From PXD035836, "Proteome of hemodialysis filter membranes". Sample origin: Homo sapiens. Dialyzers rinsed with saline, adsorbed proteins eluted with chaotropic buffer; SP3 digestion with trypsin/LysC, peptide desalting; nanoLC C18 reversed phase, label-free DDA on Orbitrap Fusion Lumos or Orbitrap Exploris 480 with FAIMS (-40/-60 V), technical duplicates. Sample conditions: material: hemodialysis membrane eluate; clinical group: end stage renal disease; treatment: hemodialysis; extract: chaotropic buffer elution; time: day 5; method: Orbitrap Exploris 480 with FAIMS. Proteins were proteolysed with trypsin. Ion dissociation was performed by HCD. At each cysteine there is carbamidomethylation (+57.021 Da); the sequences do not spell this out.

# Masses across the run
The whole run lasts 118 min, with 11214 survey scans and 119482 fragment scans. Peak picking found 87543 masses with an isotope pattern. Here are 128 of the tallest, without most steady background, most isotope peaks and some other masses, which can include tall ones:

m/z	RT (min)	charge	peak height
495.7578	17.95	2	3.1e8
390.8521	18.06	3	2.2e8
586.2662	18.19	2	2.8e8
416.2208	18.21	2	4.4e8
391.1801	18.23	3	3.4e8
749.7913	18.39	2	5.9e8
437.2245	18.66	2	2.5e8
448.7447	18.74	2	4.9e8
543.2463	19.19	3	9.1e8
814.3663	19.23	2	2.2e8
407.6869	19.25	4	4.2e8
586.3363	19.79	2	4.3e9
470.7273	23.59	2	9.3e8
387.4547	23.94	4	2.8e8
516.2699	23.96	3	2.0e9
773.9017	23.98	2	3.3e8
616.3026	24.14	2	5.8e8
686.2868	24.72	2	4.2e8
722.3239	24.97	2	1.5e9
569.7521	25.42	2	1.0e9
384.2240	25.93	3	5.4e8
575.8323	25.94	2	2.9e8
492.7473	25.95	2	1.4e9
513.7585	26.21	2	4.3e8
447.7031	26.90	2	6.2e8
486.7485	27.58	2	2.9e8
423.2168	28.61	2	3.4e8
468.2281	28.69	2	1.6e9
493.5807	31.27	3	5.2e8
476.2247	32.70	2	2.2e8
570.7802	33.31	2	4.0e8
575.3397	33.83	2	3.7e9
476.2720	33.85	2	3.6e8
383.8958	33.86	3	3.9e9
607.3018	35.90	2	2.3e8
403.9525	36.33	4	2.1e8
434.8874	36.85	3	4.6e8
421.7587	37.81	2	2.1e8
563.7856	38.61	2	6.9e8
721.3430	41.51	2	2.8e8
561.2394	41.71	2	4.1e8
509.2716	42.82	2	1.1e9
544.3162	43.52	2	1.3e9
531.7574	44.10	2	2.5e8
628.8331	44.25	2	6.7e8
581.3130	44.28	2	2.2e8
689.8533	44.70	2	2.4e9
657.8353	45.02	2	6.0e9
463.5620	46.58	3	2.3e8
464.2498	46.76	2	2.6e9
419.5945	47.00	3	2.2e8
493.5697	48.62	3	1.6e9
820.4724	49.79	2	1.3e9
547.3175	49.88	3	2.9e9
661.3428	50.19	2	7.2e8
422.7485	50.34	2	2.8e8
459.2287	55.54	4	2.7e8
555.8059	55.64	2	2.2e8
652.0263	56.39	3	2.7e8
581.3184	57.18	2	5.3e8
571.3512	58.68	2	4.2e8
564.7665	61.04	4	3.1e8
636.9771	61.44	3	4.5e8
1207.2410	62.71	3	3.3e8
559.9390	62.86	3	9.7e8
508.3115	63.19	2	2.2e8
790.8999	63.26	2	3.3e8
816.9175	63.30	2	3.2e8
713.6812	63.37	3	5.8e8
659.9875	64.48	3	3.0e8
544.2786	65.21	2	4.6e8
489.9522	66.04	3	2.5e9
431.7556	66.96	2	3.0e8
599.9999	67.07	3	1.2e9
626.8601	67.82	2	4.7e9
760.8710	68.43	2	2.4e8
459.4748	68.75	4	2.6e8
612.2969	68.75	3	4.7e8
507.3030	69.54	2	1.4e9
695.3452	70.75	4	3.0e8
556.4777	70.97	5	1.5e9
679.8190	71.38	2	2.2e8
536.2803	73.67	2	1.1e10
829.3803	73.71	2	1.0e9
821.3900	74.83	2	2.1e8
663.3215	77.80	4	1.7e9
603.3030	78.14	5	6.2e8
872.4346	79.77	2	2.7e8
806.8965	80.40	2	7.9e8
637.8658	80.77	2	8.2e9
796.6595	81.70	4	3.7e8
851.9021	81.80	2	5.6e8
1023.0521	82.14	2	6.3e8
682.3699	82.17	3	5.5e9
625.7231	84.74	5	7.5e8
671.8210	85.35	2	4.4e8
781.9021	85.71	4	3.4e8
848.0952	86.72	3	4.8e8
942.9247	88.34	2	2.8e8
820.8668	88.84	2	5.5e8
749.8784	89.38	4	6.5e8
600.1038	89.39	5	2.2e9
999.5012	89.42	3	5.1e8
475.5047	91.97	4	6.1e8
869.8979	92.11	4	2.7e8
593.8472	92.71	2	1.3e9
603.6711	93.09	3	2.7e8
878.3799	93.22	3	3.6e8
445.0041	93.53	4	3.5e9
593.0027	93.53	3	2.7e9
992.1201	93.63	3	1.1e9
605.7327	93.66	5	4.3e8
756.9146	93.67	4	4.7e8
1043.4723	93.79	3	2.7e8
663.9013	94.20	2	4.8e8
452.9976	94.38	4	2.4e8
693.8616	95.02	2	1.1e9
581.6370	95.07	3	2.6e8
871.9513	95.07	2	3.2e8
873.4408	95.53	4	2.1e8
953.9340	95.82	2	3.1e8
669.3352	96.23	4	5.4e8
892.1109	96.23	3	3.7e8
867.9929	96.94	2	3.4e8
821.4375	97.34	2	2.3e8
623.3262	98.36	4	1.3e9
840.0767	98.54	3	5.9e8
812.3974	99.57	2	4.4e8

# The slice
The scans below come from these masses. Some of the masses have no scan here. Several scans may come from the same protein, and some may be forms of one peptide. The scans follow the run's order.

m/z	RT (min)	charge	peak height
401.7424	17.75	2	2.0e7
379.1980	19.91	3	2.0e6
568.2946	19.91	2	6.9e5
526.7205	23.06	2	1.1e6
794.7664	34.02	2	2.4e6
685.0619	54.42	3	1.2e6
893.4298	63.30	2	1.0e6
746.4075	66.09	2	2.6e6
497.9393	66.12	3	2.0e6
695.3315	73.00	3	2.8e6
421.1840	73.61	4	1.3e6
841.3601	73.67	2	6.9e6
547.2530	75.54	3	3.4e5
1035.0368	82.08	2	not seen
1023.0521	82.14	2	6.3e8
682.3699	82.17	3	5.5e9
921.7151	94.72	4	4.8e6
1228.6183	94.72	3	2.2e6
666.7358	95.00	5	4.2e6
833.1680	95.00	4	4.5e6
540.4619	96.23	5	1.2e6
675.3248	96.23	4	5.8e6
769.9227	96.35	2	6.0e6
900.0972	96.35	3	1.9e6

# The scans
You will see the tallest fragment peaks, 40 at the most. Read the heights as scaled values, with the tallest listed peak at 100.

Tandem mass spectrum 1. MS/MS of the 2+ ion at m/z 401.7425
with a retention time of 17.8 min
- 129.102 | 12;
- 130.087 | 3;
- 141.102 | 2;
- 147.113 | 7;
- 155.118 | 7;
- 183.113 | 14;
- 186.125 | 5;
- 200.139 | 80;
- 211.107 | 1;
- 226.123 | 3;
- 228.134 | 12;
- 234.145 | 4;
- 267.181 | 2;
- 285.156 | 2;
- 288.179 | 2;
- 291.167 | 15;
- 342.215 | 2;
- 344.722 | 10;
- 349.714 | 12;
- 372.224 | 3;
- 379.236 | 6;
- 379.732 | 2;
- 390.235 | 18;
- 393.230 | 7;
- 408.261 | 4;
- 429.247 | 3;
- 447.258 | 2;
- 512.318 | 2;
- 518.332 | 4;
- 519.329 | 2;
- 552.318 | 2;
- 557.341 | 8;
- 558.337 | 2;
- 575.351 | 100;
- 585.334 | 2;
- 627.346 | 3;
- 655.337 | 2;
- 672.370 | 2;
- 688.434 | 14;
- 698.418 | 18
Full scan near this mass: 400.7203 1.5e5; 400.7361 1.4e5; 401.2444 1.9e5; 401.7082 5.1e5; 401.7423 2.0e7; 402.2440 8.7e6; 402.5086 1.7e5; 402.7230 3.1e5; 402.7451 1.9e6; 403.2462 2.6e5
Candidate peptides:
  NLGKVGSK, near certain, 99%
Protein: Albumin (ALB, P02768)
Peak annotations:
- y6, 575.351
- a2, 200.139
- y4, 390.235
- y3, 291.167
- y7, 688.434
- y1-H2O, 129.102
- b2, 228.134
- y7²⁺, 344.722
- y6-H2O, 557.341
- y1, 147.113
- precursor-NH3²⁺, 393.230
- internal GK, 186.125
- y5, 518.332
- y2, 234.145
- y1-NH3, 130.087
- y4-H2O, 372.224
- internal GKVG, 342.215
- y6²⁺, 288.179
- b3, 285.156
- b6-NH3, 552.318
- b5, 512.318
- b2-NH3, 211.107

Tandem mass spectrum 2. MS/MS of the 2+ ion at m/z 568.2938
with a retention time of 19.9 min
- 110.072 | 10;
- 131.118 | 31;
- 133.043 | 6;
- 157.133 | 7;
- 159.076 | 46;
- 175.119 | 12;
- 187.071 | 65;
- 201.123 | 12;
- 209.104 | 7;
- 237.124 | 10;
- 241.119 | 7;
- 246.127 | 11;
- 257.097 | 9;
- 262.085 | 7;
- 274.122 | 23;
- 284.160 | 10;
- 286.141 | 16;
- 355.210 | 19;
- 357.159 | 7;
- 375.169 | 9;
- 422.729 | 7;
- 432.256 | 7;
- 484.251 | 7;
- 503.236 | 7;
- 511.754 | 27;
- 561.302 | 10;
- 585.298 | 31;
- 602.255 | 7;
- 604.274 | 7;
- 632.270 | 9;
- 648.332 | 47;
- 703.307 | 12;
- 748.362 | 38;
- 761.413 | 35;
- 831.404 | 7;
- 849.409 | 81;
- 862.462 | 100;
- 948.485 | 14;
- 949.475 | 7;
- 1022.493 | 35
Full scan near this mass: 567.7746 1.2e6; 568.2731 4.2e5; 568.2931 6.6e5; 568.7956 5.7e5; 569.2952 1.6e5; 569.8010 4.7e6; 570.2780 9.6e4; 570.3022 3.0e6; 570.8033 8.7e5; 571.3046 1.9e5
Candidate peptides:
  ICTLSEKER, near certain, 99%
Protein: Albumin (ALB, P02768)
Peak annotations:
- y7, 862.462
- y5, 648.332
- y6, 761.413
- y8, 1022.493
- y8²⁺, 511.754
- b2, 274.122
- internal LS, 201.123
- y1, 175.119
- a2, 246.127
- y4, 561.302
- b3, 375.169
- b3-H2O, 357.159
- y7-H2O²⁺, 422.729
- y8-NH3²⁺, 503.236
- y3, 432.256
- internal CT, 262.085
- Imm-C(cam), 133.043

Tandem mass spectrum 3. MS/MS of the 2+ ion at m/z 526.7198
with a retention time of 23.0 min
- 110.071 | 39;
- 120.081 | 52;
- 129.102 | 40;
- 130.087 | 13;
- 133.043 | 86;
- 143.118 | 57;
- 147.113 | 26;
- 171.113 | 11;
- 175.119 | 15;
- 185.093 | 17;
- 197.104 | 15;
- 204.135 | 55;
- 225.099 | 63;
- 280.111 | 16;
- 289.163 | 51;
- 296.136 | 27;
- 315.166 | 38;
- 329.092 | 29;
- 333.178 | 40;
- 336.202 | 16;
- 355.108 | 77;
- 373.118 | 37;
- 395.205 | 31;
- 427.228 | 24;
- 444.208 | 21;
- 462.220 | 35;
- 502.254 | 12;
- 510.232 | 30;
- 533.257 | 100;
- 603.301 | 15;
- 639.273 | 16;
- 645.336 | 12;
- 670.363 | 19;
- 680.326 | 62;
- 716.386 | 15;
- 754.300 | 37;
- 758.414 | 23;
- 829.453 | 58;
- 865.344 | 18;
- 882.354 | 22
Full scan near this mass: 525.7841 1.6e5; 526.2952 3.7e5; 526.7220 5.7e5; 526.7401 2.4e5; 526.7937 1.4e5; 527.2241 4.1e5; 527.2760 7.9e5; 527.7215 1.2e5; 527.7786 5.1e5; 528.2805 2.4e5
Candidate peptides:
  (-18.01)-ETCFAEEGK, likely, 75%
Protein: Albumin (ALB, P02768), if the peptide is right
Peak annotations:
- y5, 533.257
- Imm-C(cam), 133.043
- b3-H2O, 355.108
- y6, 680.326
- y2, 204.135
- Imm-F, 120.081
- y3, 333.178
- y1-H2O, 129.102
- y3-H2O, 315.166
- b3, 373.118
- y4, 462.220
- y1, 147.113
- y4-H2O, 444.208
- a2, 185.093
- y1-NH3, 130.087

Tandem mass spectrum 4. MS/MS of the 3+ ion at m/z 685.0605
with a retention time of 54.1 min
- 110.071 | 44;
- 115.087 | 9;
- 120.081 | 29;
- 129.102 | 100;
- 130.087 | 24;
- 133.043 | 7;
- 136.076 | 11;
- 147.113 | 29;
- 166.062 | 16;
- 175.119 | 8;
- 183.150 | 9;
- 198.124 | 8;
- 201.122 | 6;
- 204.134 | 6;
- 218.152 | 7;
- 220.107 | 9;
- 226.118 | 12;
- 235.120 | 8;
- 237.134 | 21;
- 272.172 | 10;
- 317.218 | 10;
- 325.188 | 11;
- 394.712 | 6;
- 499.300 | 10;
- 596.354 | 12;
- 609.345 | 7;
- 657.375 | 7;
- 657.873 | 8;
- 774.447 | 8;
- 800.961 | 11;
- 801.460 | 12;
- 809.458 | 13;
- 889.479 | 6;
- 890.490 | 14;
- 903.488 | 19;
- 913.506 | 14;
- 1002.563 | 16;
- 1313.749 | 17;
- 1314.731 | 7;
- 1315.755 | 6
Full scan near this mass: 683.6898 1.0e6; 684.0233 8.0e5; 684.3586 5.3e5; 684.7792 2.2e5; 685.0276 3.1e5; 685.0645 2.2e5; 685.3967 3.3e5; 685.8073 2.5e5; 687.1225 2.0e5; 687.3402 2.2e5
Candidate peptides:
  KVPQVSTPTLVEVSRN(+0.98)LGK, very likely, 95%
Protein: Albumin (ALB, P02768)
Peak annotations:
- y1-H2O, 129.102
- y1, 147.113
- y1-NH3, 130.087
- y8, 903.488
- y12, 1313.749
- y9, 1002.563
- y17²⁺, 913.506
- y15²⁺ iso1, 801.460
- internal VPQ, 325.188
- y15²⁺, 800.961
- y3, 317.218
- y7, 774.447
- y12²⁺ iso1, 657.873
- y12²⁺, 657.375
- y2, 204.134

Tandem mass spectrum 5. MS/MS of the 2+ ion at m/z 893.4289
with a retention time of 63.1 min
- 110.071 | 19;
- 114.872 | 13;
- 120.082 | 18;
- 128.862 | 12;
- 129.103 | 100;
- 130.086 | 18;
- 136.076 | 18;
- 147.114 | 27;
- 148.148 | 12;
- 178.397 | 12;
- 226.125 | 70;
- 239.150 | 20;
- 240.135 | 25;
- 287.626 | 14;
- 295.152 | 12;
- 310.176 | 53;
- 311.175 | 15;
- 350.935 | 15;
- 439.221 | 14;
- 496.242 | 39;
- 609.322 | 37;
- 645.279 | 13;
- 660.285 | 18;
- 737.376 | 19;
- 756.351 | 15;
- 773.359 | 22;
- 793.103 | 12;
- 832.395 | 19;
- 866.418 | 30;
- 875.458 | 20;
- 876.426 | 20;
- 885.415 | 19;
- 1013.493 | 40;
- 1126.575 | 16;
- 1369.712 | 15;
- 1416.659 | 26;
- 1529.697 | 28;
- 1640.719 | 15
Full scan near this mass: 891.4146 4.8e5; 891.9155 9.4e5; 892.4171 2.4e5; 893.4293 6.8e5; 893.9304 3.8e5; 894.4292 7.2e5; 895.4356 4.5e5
Candidate peptides:
  KQNCELFEQLGEYK, near certain, 99%
Protein: Albumin (ALB, P02768)
Peak annotations:
- y1-H2O, 129.103
- y2, 310.176
- y8, 1013.493
- y4, 496.242
- y5, 609.322
- y7, 866.418
- y12, 1529.697
- y1, 147.114
- b2-NH3, 240.135
- b6, 773.359
- b2-H2O, 239.150
- y6, 737.376
- b5, 660.285
- Imm-Y, 136.076
- y1-NH3, 130.086
- Imm-F, 120.082
- y9, 1126.575
- y12-H2O²⁺, 756.351
- y13-NH3, 1640.719
- y3, 439.221

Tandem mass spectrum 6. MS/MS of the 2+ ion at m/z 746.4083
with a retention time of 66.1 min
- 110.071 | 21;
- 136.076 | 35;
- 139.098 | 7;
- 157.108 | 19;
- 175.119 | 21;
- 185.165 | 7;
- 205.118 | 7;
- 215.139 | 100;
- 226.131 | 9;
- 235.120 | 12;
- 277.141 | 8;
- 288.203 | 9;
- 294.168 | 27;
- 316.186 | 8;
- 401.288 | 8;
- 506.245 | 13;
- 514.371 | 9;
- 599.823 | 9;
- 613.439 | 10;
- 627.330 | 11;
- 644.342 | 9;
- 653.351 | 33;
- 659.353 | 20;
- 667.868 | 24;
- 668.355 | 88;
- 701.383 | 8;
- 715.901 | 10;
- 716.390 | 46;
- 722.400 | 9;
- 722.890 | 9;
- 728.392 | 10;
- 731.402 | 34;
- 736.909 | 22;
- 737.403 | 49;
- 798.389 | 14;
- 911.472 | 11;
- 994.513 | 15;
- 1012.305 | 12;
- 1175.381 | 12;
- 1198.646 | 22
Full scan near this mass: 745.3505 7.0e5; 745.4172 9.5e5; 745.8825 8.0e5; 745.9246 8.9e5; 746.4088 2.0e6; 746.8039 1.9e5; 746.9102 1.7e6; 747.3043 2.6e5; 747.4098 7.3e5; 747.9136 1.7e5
Candidate peptides:
  RHPDYSVVLLLR with an aluminium ion in place of three protons (+23.958 Da); the site is not settled, very likely, 90%
Protein: Albumin (ALB, P02768)
Peak annotations:
- y11²⁺, 668.355
- precursor-H2O²⁺, 737.403
- Imm-Y, 136.076
- b2, 294.168
- y10, 1198.646
- Imm-H, 110.071
- y1, 175.119
- b11²⁺, 659.353
- y1-H2O, 157.108
- internal HP, 235.120
- y5, 613.439
- y10²⁺, 599.823
- y2, 288.203
- y4, 514.371
- b2-NH3, 277.141
- y3, 401.288

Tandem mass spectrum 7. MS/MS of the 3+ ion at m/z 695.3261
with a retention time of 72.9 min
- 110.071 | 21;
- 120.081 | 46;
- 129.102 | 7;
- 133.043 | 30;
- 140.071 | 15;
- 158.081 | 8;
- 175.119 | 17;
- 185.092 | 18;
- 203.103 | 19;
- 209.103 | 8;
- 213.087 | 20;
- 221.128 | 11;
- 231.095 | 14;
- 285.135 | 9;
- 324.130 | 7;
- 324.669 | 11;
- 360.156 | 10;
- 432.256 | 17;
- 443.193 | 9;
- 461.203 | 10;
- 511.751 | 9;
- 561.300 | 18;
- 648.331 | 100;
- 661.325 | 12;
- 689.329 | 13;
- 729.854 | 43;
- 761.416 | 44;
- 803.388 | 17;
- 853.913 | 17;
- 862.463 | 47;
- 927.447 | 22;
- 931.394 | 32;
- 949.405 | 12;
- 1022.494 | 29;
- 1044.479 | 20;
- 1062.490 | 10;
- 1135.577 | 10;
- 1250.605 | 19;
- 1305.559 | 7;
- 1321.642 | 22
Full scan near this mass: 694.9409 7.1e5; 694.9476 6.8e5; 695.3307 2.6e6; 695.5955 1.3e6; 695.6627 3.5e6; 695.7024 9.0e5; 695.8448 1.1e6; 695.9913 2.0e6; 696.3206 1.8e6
Relative to scan 2, the neutral mass is about 948.38 Da heavier. Shared peaks include that scan's y1, y3, y4, y5, y6, y7, y8 and y8²⁺.
Candidate peptides:
  ETFTFHADICTLSEKER, very likely, 90%
Protein: Albumin (ALB, P02768)
Peak annotations:
- y5, 648.331
- y7, 862.463
- Imm-F, 120.081
- y6, 761.416
- y12²⁺, 729.854
- b8-H2O, 931.394
- Imm-C(cam), 133.043
- y8, 1022.494
- y11, 1321.642
- y15²⁺, 927.447
- Imm-H, 110.071
- b2-H2O, 213.087
- b9-H2O, 1044.479
- y10, 1250.605
- a2, 203.103
- y4, 561.300
- y1, 175.119
- y3, 432.256
- y14²⁺, 853.913
- y13²⁺, 803.388
- b2, 231.095
- precursor-H2O³⁺, 689.329
- b8, 949.405
- y11²⁺, 661.325
- y5²⁺, 324.669
- b4-H2O, 461.203
- y9, 1135.577
- b3-H2O, 360.156
- b9, 1062.490
- internal FH, 285.135
- y8²⁺, 511.751
- internal HA, 209.103
- internal HAD, 324.130
- b11-H2O, 1305.559

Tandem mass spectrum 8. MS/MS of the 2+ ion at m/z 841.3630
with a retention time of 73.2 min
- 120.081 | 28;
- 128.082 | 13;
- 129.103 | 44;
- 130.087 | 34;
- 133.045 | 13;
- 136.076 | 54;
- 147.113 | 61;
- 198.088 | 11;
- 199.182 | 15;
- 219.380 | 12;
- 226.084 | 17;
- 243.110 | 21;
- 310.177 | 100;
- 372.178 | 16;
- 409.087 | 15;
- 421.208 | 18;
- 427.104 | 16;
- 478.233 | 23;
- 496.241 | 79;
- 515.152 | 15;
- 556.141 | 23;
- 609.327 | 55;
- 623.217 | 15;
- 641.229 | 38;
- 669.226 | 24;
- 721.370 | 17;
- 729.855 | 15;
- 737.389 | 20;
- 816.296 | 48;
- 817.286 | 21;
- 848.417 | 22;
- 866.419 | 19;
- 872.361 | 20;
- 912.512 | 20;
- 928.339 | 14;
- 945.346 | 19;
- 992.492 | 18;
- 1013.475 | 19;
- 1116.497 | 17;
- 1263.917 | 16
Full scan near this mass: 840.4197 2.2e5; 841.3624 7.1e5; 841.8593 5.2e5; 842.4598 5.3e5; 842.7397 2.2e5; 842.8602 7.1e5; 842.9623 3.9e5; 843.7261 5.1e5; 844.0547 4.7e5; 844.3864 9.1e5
Against scan 5, the neutral mass is about 104.13 Da lighter. Recurring here: that scan's y1, y2, y4, y5, y6 and y7. Moved by the same mass: scan 5's b5 to 556.141 (b4 here), b6 to 669.226 (b5 here).
Candidate peptides:
  QNCELFEQLGEYK, carrying an aluminium ion in place of three protons (+23.958 Da) at an undetermined site, very likely, 90%
Protein: Albumin (ALB, P02768)
Peak annotations:
- y2, 310.177
- y4, 496.241
- y1, 147.113
- y5, 609.327
- Imm-Y, 136.076
- b6, 816.296
- y1-H2O, 129.103
- a5, 641.229
- y1-NH3, 130.087
- Imm-F, 120.081
- b5, 669.226
- b4, 556.141
- y4-H2O, 478.233
- y7-H2O, 848.417
- b2, 243.110
- y6, 737.389
- y7, 866.419
- b7, 945.346
- y3-H2O, 421.208
- b2-NH3, 226.084
- Imm-C(cam), 133.045

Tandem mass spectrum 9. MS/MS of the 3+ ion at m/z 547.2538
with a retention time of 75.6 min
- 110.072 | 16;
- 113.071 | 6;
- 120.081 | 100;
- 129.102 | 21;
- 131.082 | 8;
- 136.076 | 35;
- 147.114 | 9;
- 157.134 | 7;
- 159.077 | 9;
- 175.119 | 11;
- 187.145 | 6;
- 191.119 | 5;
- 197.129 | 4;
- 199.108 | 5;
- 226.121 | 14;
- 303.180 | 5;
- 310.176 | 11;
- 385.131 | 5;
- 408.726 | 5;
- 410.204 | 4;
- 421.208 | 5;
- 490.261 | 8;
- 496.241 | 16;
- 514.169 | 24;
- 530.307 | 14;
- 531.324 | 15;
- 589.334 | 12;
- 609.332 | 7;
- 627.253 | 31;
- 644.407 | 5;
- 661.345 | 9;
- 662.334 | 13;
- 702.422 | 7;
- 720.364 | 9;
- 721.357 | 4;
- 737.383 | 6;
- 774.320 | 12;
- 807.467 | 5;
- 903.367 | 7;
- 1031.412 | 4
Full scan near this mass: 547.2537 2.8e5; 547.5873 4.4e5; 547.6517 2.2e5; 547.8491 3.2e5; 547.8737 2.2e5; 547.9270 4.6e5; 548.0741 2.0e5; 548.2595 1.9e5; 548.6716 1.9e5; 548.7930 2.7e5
Against scan 8, the neutral mass is about 41.97 Da lighter. Recurring here: that scan's y1, y2, y4, y5 and y6. Shifted by that mass: scan 8's b7 to 903.367.
Candidate peptides:
  QNCELFE(-18.01)QLGEYK, toss-up, 55%
  QNCE(-18.01)LFEQLGEYK, long shot, 30%
Positional isomers that this scan does not fully resolve.
Protein: Albumin (ALB, P02768)
Peak annotations (first sequence):
- Imm-F, 120.081
- Imm-Y, 136.076
- b5-H2O, 627.253
- b4-H2O, 514.169
- y1-H2O, 129.102
- y4, 496.241
- b6-H2O, 774.320
- y2, 310.176
- y1, 147.114
- y6-NH3, 720.364
- b7, 903.367
- y5, 609.332
- y6, 737.383
- b3-H2O, 385.131
- y3-H2O, 421.208
- internal E(-18.01)QLG, 410.204
- b8, 1031.412

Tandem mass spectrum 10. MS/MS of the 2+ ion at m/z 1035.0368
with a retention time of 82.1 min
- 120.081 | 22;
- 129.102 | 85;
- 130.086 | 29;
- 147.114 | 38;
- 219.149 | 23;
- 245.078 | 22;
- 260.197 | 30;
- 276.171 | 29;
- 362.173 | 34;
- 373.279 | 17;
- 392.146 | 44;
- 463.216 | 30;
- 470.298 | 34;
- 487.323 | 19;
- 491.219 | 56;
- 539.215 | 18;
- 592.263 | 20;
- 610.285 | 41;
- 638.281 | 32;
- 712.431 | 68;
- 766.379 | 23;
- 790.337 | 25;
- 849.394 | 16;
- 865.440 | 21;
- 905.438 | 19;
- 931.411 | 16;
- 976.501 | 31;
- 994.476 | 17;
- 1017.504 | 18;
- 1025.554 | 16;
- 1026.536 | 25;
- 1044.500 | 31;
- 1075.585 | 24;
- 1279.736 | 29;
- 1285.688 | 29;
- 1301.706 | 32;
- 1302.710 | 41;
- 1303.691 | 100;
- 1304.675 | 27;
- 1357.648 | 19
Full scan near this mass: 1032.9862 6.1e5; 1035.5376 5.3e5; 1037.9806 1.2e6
Candidate peptides:
  VFDEFKPLVEEPQNLIK, carrying an aluminium ion in place of three protons (+23.958 Da) at an undetermined site, very likely, 90%
Protein: Albumin (ALB, P02768)
Peak annotations:
- y11, 1303.691
- y1-H2O, 129.102
- y6, 712.431
- b4, 491.219
- internal FDE, 392.146
- a5, 610.285
- y1, 147.114
- y4-NH3, 470.298
- b3, 362.173
- b5, 638.281
- b8, 976.501
- y2, 260.197
- internal FK, 276.171
- y1-NH3, 130.086
- y11-H2O, 1285.688
- precursor-NH3²⁺, 1026.536
- b9, 1075.585
- a2, 219.149
- b6, 766.379
- Imm-F, 120.081
- internal DE, 245.078
- y7, 865.440
- y4, 487.323
- b15²⁺, 905.438
- b11, 1357.648
- internal FDEF, 539.215
- y8, 994.476
- y3, 373.279

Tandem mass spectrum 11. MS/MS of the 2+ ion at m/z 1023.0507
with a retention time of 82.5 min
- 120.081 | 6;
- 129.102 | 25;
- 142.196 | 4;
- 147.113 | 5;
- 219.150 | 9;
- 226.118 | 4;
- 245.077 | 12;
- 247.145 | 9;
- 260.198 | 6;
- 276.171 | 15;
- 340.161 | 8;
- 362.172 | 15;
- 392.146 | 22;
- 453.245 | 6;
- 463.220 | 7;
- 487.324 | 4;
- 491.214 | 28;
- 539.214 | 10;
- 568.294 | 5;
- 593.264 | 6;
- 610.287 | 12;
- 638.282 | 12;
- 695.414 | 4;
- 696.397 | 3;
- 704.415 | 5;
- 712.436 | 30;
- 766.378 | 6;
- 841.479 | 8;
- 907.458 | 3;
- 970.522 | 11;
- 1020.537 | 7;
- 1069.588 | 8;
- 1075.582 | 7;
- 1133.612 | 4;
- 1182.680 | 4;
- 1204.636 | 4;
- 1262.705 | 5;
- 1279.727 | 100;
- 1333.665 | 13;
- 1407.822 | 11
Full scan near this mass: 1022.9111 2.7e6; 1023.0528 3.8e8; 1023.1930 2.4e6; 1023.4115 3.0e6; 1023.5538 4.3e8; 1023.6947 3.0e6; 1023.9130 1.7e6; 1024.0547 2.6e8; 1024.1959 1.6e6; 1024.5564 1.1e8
Relative to scan 10, the neutral mass is about 23.97 Da lighter. The peaks in common include scan 10's b4, b5, b6, b9, y1, y2, y4 and y6. Shifted by that mass: that scan's b11 to 1333.665, y7 to 841.479, y8 to 970.522, y11 to 1279.727.
Candidate peptides:
  VFDEFKPLVEEPQNLIK, near certain, 99%
Protein: Albumin (ALB, P02768)
Peak annotations:
- y11, 1279.727
- y6, 712.436
- b4, 491.214
- y1-H2O, 129.102
- internal FDE, 392.146
- internal FK, 276.171
- b3, 362.172
- b11, 1333.665
- a5, 610.287
- b5, 638.282
- internal DE, 245.077
- y12, 1407.822
- y8, 970.522
- internal FDEF, 539.214
- a2, 219.150
- b2, 247.145
- y7, 841.479
- y9, 1069.588
- internal PQN, 340.161
- a4, 463.220
- b9, 1075.582
- b6, 766.378
- y2, 260.198
- internal PQNL, 453.245
- Imm-F, 120.081
- y1, 147.113
- y11-NH3, 1262.705
- internal PLVEE, 568.294
- y12²⁺, 704.415
- y4, 487.324
- y6-NH3, 695.414
- y10, 1182.680
- b10, 1204.636
- internal PQ, 226.118

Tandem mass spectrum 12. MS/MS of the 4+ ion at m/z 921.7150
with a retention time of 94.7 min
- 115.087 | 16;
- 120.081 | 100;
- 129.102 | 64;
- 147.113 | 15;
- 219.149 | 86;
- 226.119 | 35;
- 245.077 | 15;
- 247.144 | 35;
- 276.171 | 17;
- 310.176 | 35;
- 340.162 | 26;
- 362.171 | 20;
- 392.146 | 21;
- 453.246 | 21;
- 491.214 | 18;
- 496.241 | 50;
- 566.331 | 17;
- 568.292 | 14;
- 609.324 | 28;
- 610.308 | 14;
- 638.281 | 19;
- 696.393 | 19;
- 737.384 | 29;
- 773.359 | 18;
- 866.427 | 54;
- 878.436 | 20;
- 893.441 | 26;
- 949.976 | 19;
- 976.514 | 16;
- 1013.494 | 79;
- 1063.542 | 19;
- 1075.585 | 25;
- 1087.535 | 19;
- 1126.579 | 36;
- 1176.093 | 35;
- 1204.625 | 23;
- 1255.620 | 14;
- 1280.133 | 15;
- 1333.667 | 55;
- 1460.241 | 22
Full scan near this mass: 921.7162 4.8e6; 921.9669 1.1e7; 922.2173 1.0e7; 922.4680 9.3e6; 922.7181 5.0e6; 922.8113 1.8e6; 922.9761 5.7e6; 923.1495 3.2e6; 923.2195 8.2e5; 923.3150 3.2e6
Against scan 11, the neutral mass is about 1638.74 Da heavier. The peaks in common include scan 11's b2, b3, b4, b5, b9, b10, b11 and y1.
Candidate peptides:
  VFDEFKPLVEEPQNLIKQNCELFEQLGEYK, near certain, 99%
Protein: Albumin (ALB, P02768)
Peak annotations:
- Imm-F, 120.081
- a2, 219.149
- y8, 1013.494
- y1-H2O, 129.102
- b11, 1333.667
- y7, 866.427
- y4, 496.241
- y9, 1126.579
- y19²⁺, 1176.093
- internal PQ, 226.119
- b2, 247.144
- y2, 310.176
- y6, 737.384
- y5, 609.324
- internal PQN, 340.162
- b9, 1075.585
- b10, 1204.625
- internal PQNL, 453.246
- internal FDE, 392.146
- b3, 362.171
- y15²⁺, 949.976
- y17²⁺, 1063.542
- b5, 638.281
- b4, 491.214
- internal PQNLI, 566.331
- internal FK, 276.171
- b8, 976.514
- internal DE, 245.077
- y1, 147.113
- y10, 1255.620

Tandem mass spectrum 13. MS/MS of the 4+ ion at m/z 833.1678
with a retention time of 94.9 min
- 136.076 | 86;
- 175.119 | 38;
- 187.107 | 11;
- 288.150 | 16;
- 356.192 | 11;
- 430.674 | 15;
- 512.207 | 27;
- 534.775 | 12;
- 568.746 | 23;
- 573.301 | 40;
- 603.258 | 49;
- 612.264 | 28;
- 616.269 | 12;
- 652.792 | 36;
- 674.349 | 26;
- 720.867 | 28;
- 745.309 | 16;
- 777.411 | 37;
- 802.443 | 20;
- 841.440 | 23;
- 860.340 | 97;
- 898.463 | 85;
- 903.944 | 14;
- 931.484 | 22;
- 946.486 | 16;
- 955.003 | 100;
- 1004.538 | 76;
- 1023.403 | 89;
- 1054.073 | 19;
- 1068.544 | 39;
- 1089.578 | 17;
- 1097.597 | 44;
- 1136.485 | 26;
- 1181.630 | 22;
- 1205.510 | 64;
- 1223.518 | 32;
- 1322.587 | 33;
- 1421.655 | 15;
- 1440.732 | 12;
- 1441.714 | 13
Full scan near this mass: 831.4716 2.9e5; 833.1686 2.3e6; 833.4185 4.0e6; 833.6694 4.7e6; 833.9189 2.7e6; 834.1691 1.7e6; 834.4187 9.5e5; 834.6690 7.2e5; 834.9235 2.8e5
Candidate peptides:
  RMPCAEDYLSVVLNQLCVLHEKTPVSDR, near certain, 99%
Protein: Albumin (ALB, P02768)
Peak annotations:
- y16²⁺, 955.003
- b7, 860.340
- b8, 1023.403
- Imm-Y, 136.076
- y15²⁺, 898.463
- y17²⁺, 1004.538
- b10-H2O, 1205.510
- b10-H2O²⁺, 603.258
- y19²⁺, 1097.597
- y5, 573.301
- y9, 1068.544
- y1, 175.119
- y13²⁺, 777.411
- b11-H2O²⁺, 652.792
- b11, 1322.587
- b10, 1223.518
- y12²⁺, 720.867
- b10²⁺, 612.264
- b8²⁺, 512.207
- b9, 1136.485
- y6, 674.349
- y14²⁺, 841.440
- b9²⁺, 568.746
- y8, 931.484
- y10, 1181.630
- y7, 802.443
- y18²⁺, 1054.073
- b6, 745.309
- y16-NH3²⁺, 946.486
- b2, 288.150
- b12, 1421.655
- b7²⁺, 430.674
- y9²⁺, 534.775
- y12, 1440.732
- b5, 616.269
- internal SV, 187.107
- internal LNQ, 356.192

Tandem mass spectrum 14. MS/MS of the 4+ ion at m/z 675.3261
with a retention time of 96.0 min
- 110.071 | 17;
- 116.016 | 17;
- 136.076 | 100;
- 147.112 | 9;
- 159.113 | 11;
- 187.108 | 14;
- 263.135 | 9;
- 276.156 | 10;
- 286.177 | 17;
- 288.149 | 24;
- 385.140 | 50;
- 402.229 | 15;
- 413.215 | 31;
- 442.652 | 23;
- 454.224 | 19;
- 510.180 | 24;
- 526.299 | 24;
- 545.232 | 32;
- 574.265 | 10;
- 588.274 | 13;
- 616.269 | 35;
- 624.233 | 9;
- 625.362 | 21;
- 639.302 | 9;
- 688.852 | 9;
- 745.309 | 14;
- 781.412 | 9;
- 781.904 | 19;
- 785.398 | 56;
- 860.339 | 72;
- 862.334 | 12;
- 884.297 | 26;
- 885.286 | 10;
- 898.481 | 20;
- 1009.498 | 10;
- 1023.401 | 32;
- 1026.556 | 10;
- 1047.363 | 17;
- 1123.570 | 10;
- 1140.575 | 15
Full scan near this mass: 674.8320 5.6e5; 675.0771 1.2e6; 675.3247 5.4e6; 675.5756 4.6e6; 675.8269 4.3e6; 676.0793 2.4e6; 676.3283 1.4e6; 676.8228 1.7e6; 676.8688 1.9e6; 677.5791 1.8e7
Against scan 13, this peptide measures about 631.37 Da lighter. Recurring here: scan 13's b2, b5 and b6.
Candidate peptides:
  RMPCAEDYLSVVLNQLCVLHEK plus an aluminium ion in place of three protons (+23.958 Da), site not determined, very likely, 90%
Protein: Albumin (ALB, P02768)
Peak annotations:
- Imm-Y, 136.076
- y6, 785.398
- b5, 616.269
- b4, 545.232
- y3, 413.215
- b7, 884.297
- y4, 526.299
- b2, 288.149
- b7²⁺, 442.652
- y5, 625.362
- y7, 898.481
- b8, 1047.363
- Imm-H, 110.071
- internal SVV, 286.177
- y9, 1140.575
- b6, 745.309
- internal SV, 187.108
- a5, 588.274
- internal SV-CO, 159.113
- y9-NH3, 1123.570
- y2, 276.156
- b10²⁺, 624.233
- y1, 147.112

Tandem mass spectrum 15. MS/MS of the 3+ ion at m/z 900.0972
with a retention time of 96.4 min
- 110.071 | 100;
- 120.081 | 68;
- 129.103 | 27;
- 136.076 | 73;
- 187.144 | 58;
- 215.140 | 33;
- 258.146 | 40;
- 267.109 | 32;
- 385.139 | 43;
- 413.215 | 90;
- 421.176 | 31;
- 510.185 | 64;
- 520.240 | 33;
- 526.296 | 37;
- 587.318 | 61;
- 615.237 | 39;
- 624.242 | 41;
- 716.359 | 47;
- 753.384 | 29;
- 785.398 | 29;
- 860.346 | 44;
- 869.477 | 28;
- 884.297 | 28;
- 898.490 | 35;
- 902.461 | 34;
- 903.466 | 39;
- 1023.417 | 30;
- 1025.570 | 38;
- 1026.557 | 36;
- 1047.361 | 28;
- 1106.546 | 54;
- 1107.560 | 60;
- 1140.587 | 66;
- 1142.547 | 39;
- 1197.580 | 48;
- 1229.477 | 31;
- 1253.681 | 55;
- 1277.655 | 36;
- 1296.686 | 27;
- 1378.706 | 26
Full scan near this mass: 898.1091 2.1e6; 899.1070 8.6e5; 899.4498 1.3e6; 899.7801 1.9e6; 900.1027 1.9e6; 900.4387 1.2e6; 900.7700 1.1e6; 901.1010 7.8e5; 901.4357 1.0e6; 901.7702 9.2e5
Same neutral mass as scan 14, at another charge and at about the same time. A modification may sit on another residue here, which would move the fragments between the two sites. Shared peaks include scan 14's b7, b8, b10²⁺, y3, y4, y6, y7 and y9.
Candidate peptides:
  RMPCAEDYLSVVLNQLCVLHEK and an aluminium ion in place of three protons (+23.958 Da), position not fixed by the fragments, very likely, 90%
Protein: Albumin (ALB, P02768)
Peak annotations:
- Imm-H, 110.071
- y3, 413.215
- Imm-Y, 136.076
- y9, 1140.587
- y10, 1253.681
- b6²⁺, 385.139
- b10²⁺, 624.242
- y2-H2O, 258.146
- b10-H2O²⁺, 615.237
- y4, 526.296
- y7, 898.490
- internal HE, 267.109
- b10-H2O, 1229.477
- y6, 785.398
- b7, 884.297
- b8, 1047.361
- y1-H2O, 129.103

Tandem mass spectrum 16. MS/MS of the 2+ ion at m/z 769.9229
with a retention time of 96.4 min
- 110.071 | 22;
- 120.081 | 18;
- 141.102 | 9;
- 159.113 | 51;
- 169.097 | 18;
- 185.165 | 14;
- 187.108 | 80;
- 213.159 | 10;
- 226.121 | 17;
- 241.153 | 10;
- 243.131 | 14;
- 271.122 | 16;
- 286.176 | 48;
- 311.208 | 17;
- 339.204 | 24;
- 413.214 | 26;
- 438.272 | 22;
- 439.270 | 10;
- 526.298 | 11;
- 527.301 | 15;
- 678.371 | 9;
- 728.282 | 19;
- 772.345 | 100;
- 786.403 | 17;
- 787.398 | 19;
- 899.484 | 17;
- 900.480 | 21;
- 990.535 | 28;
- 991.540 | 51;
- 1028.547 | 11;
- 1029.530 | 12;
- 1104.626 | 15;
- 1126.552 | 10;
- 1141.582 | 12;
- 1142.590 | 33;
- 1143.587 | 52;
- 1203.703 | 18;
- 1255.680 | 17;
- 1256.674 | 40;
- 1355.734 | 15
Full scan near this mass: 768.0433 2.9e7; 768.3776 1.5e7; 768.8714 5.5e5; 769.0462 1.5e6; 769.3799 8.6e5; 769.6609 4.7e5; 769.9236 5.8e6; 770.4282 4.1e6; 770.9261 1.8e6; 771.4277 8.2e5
Candidate peptides:
  SVVLNQLCVLHEK, toss-up, 55%
Protein: Albumin (ALB, P02768), if the peptide is right
Peak annotations:
- b2, 187.108
- a2, 159.113
- b3, 286.176
- y3, 413.214
- Imm-H, 110.071
- b2-H2O, 169.097
- y4, 526.298

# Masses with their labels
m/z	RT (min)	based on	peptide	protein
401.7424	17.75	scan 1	NLGKVGSK	ALB
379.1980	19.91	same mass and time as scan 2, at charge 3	ICTLSEKER	ALB
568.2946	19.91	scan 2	ICTLSEKER	ALB
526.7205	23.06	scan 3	(-18.01)-ETCFAEEGK (uncertain)	ALB, if the peptide is right
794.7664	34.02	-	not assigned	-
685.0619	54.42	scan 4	KVPQVSTPTLVEVSRN(+0.98)LGK	ALB
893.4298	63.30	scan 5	KQNCELFEQLGEYK	ALB
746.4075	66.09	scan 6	RHPDYSVVLLLR + an aluminium ion in place of three protons (+23.958 Da) (site open)	ALB
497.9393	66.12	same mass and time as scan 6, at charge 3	RHPDYSVVLLLR with an aluminium ion in place of three protons (+23.958 Da); the site is not settled	ALB
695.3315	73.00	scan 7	ETFTFHADICTLSEKER	ALB
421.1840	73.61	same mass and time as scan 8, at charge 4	QNCELFEQLGEYK with an aluminium ion in place of three protons (+23.958 Da) (unlocalised)	ALB
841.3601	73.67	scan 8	QNCELFEQLGEYK, carrying an aluminium ion in place of three protons (+23.958 Da) at an undetermined site	ALB
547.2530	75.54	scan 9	QNCELFE(-18.01)QLGEYK (site uncertain)	ALB
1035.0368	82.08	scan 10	VFDEFKPLVEEPQNLIK and an aluminium ion in place of three protons (+23.958 Da), position not fixed by the fragments	ALB
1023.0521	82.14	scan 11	VFDEFKPLVEEPQNLIK	ALB
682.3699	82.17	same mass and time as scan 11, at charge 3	VFDEFKPLVEEPQNLIK	ALB
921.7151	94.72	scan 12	VFDEFKPLVEEPQNLIKQNCELFEQLGEYK	ALB
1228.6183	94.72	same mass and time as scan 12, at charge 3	VFDEFKPLVEEPQNLIKQNCELFEQLGEYK	ALB
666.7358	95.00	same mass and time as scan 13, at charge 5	RMPCAEDYLSVVLNQLCVLHEKTPVSDR	ALB
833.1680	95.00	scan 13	RMPCAEDYLSVVLNQLCVLHEKTPVSDR	ALB
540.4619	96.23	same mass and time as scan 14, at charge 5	RMPCAEDYLSVVLNQLCVLHEK with an aluminium ion in place of three protons (+23.958 Da); the site is not settled	ALB
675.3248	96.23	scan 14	RMPCAEDYLSVVLNQLCVLHEK plus an aluminium ion in place of three protons (+23.958 Da), site not determined	ALB
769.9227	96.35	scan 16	SVVLNQLCVLHEK (uncertain)	ALB, if the peptide is right
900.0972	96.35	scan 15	RMPCAEDYLSVVLNQLCVLHEK with an aluminium ion in place of three protons (+23.958 Da); the site is not settled	ALB

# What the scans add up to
- Scans 1, 2, 4, 5, 6, 7, 8, 9, 10, 11, 12, 13, 14 and 15: 11 peptides of Albumin (ALB, P02768). These scans cover residues 361-372, 397-426, 438-460, 469-496 and 529-545 of its 609 residues. Scans 3 and 16 may belong here too.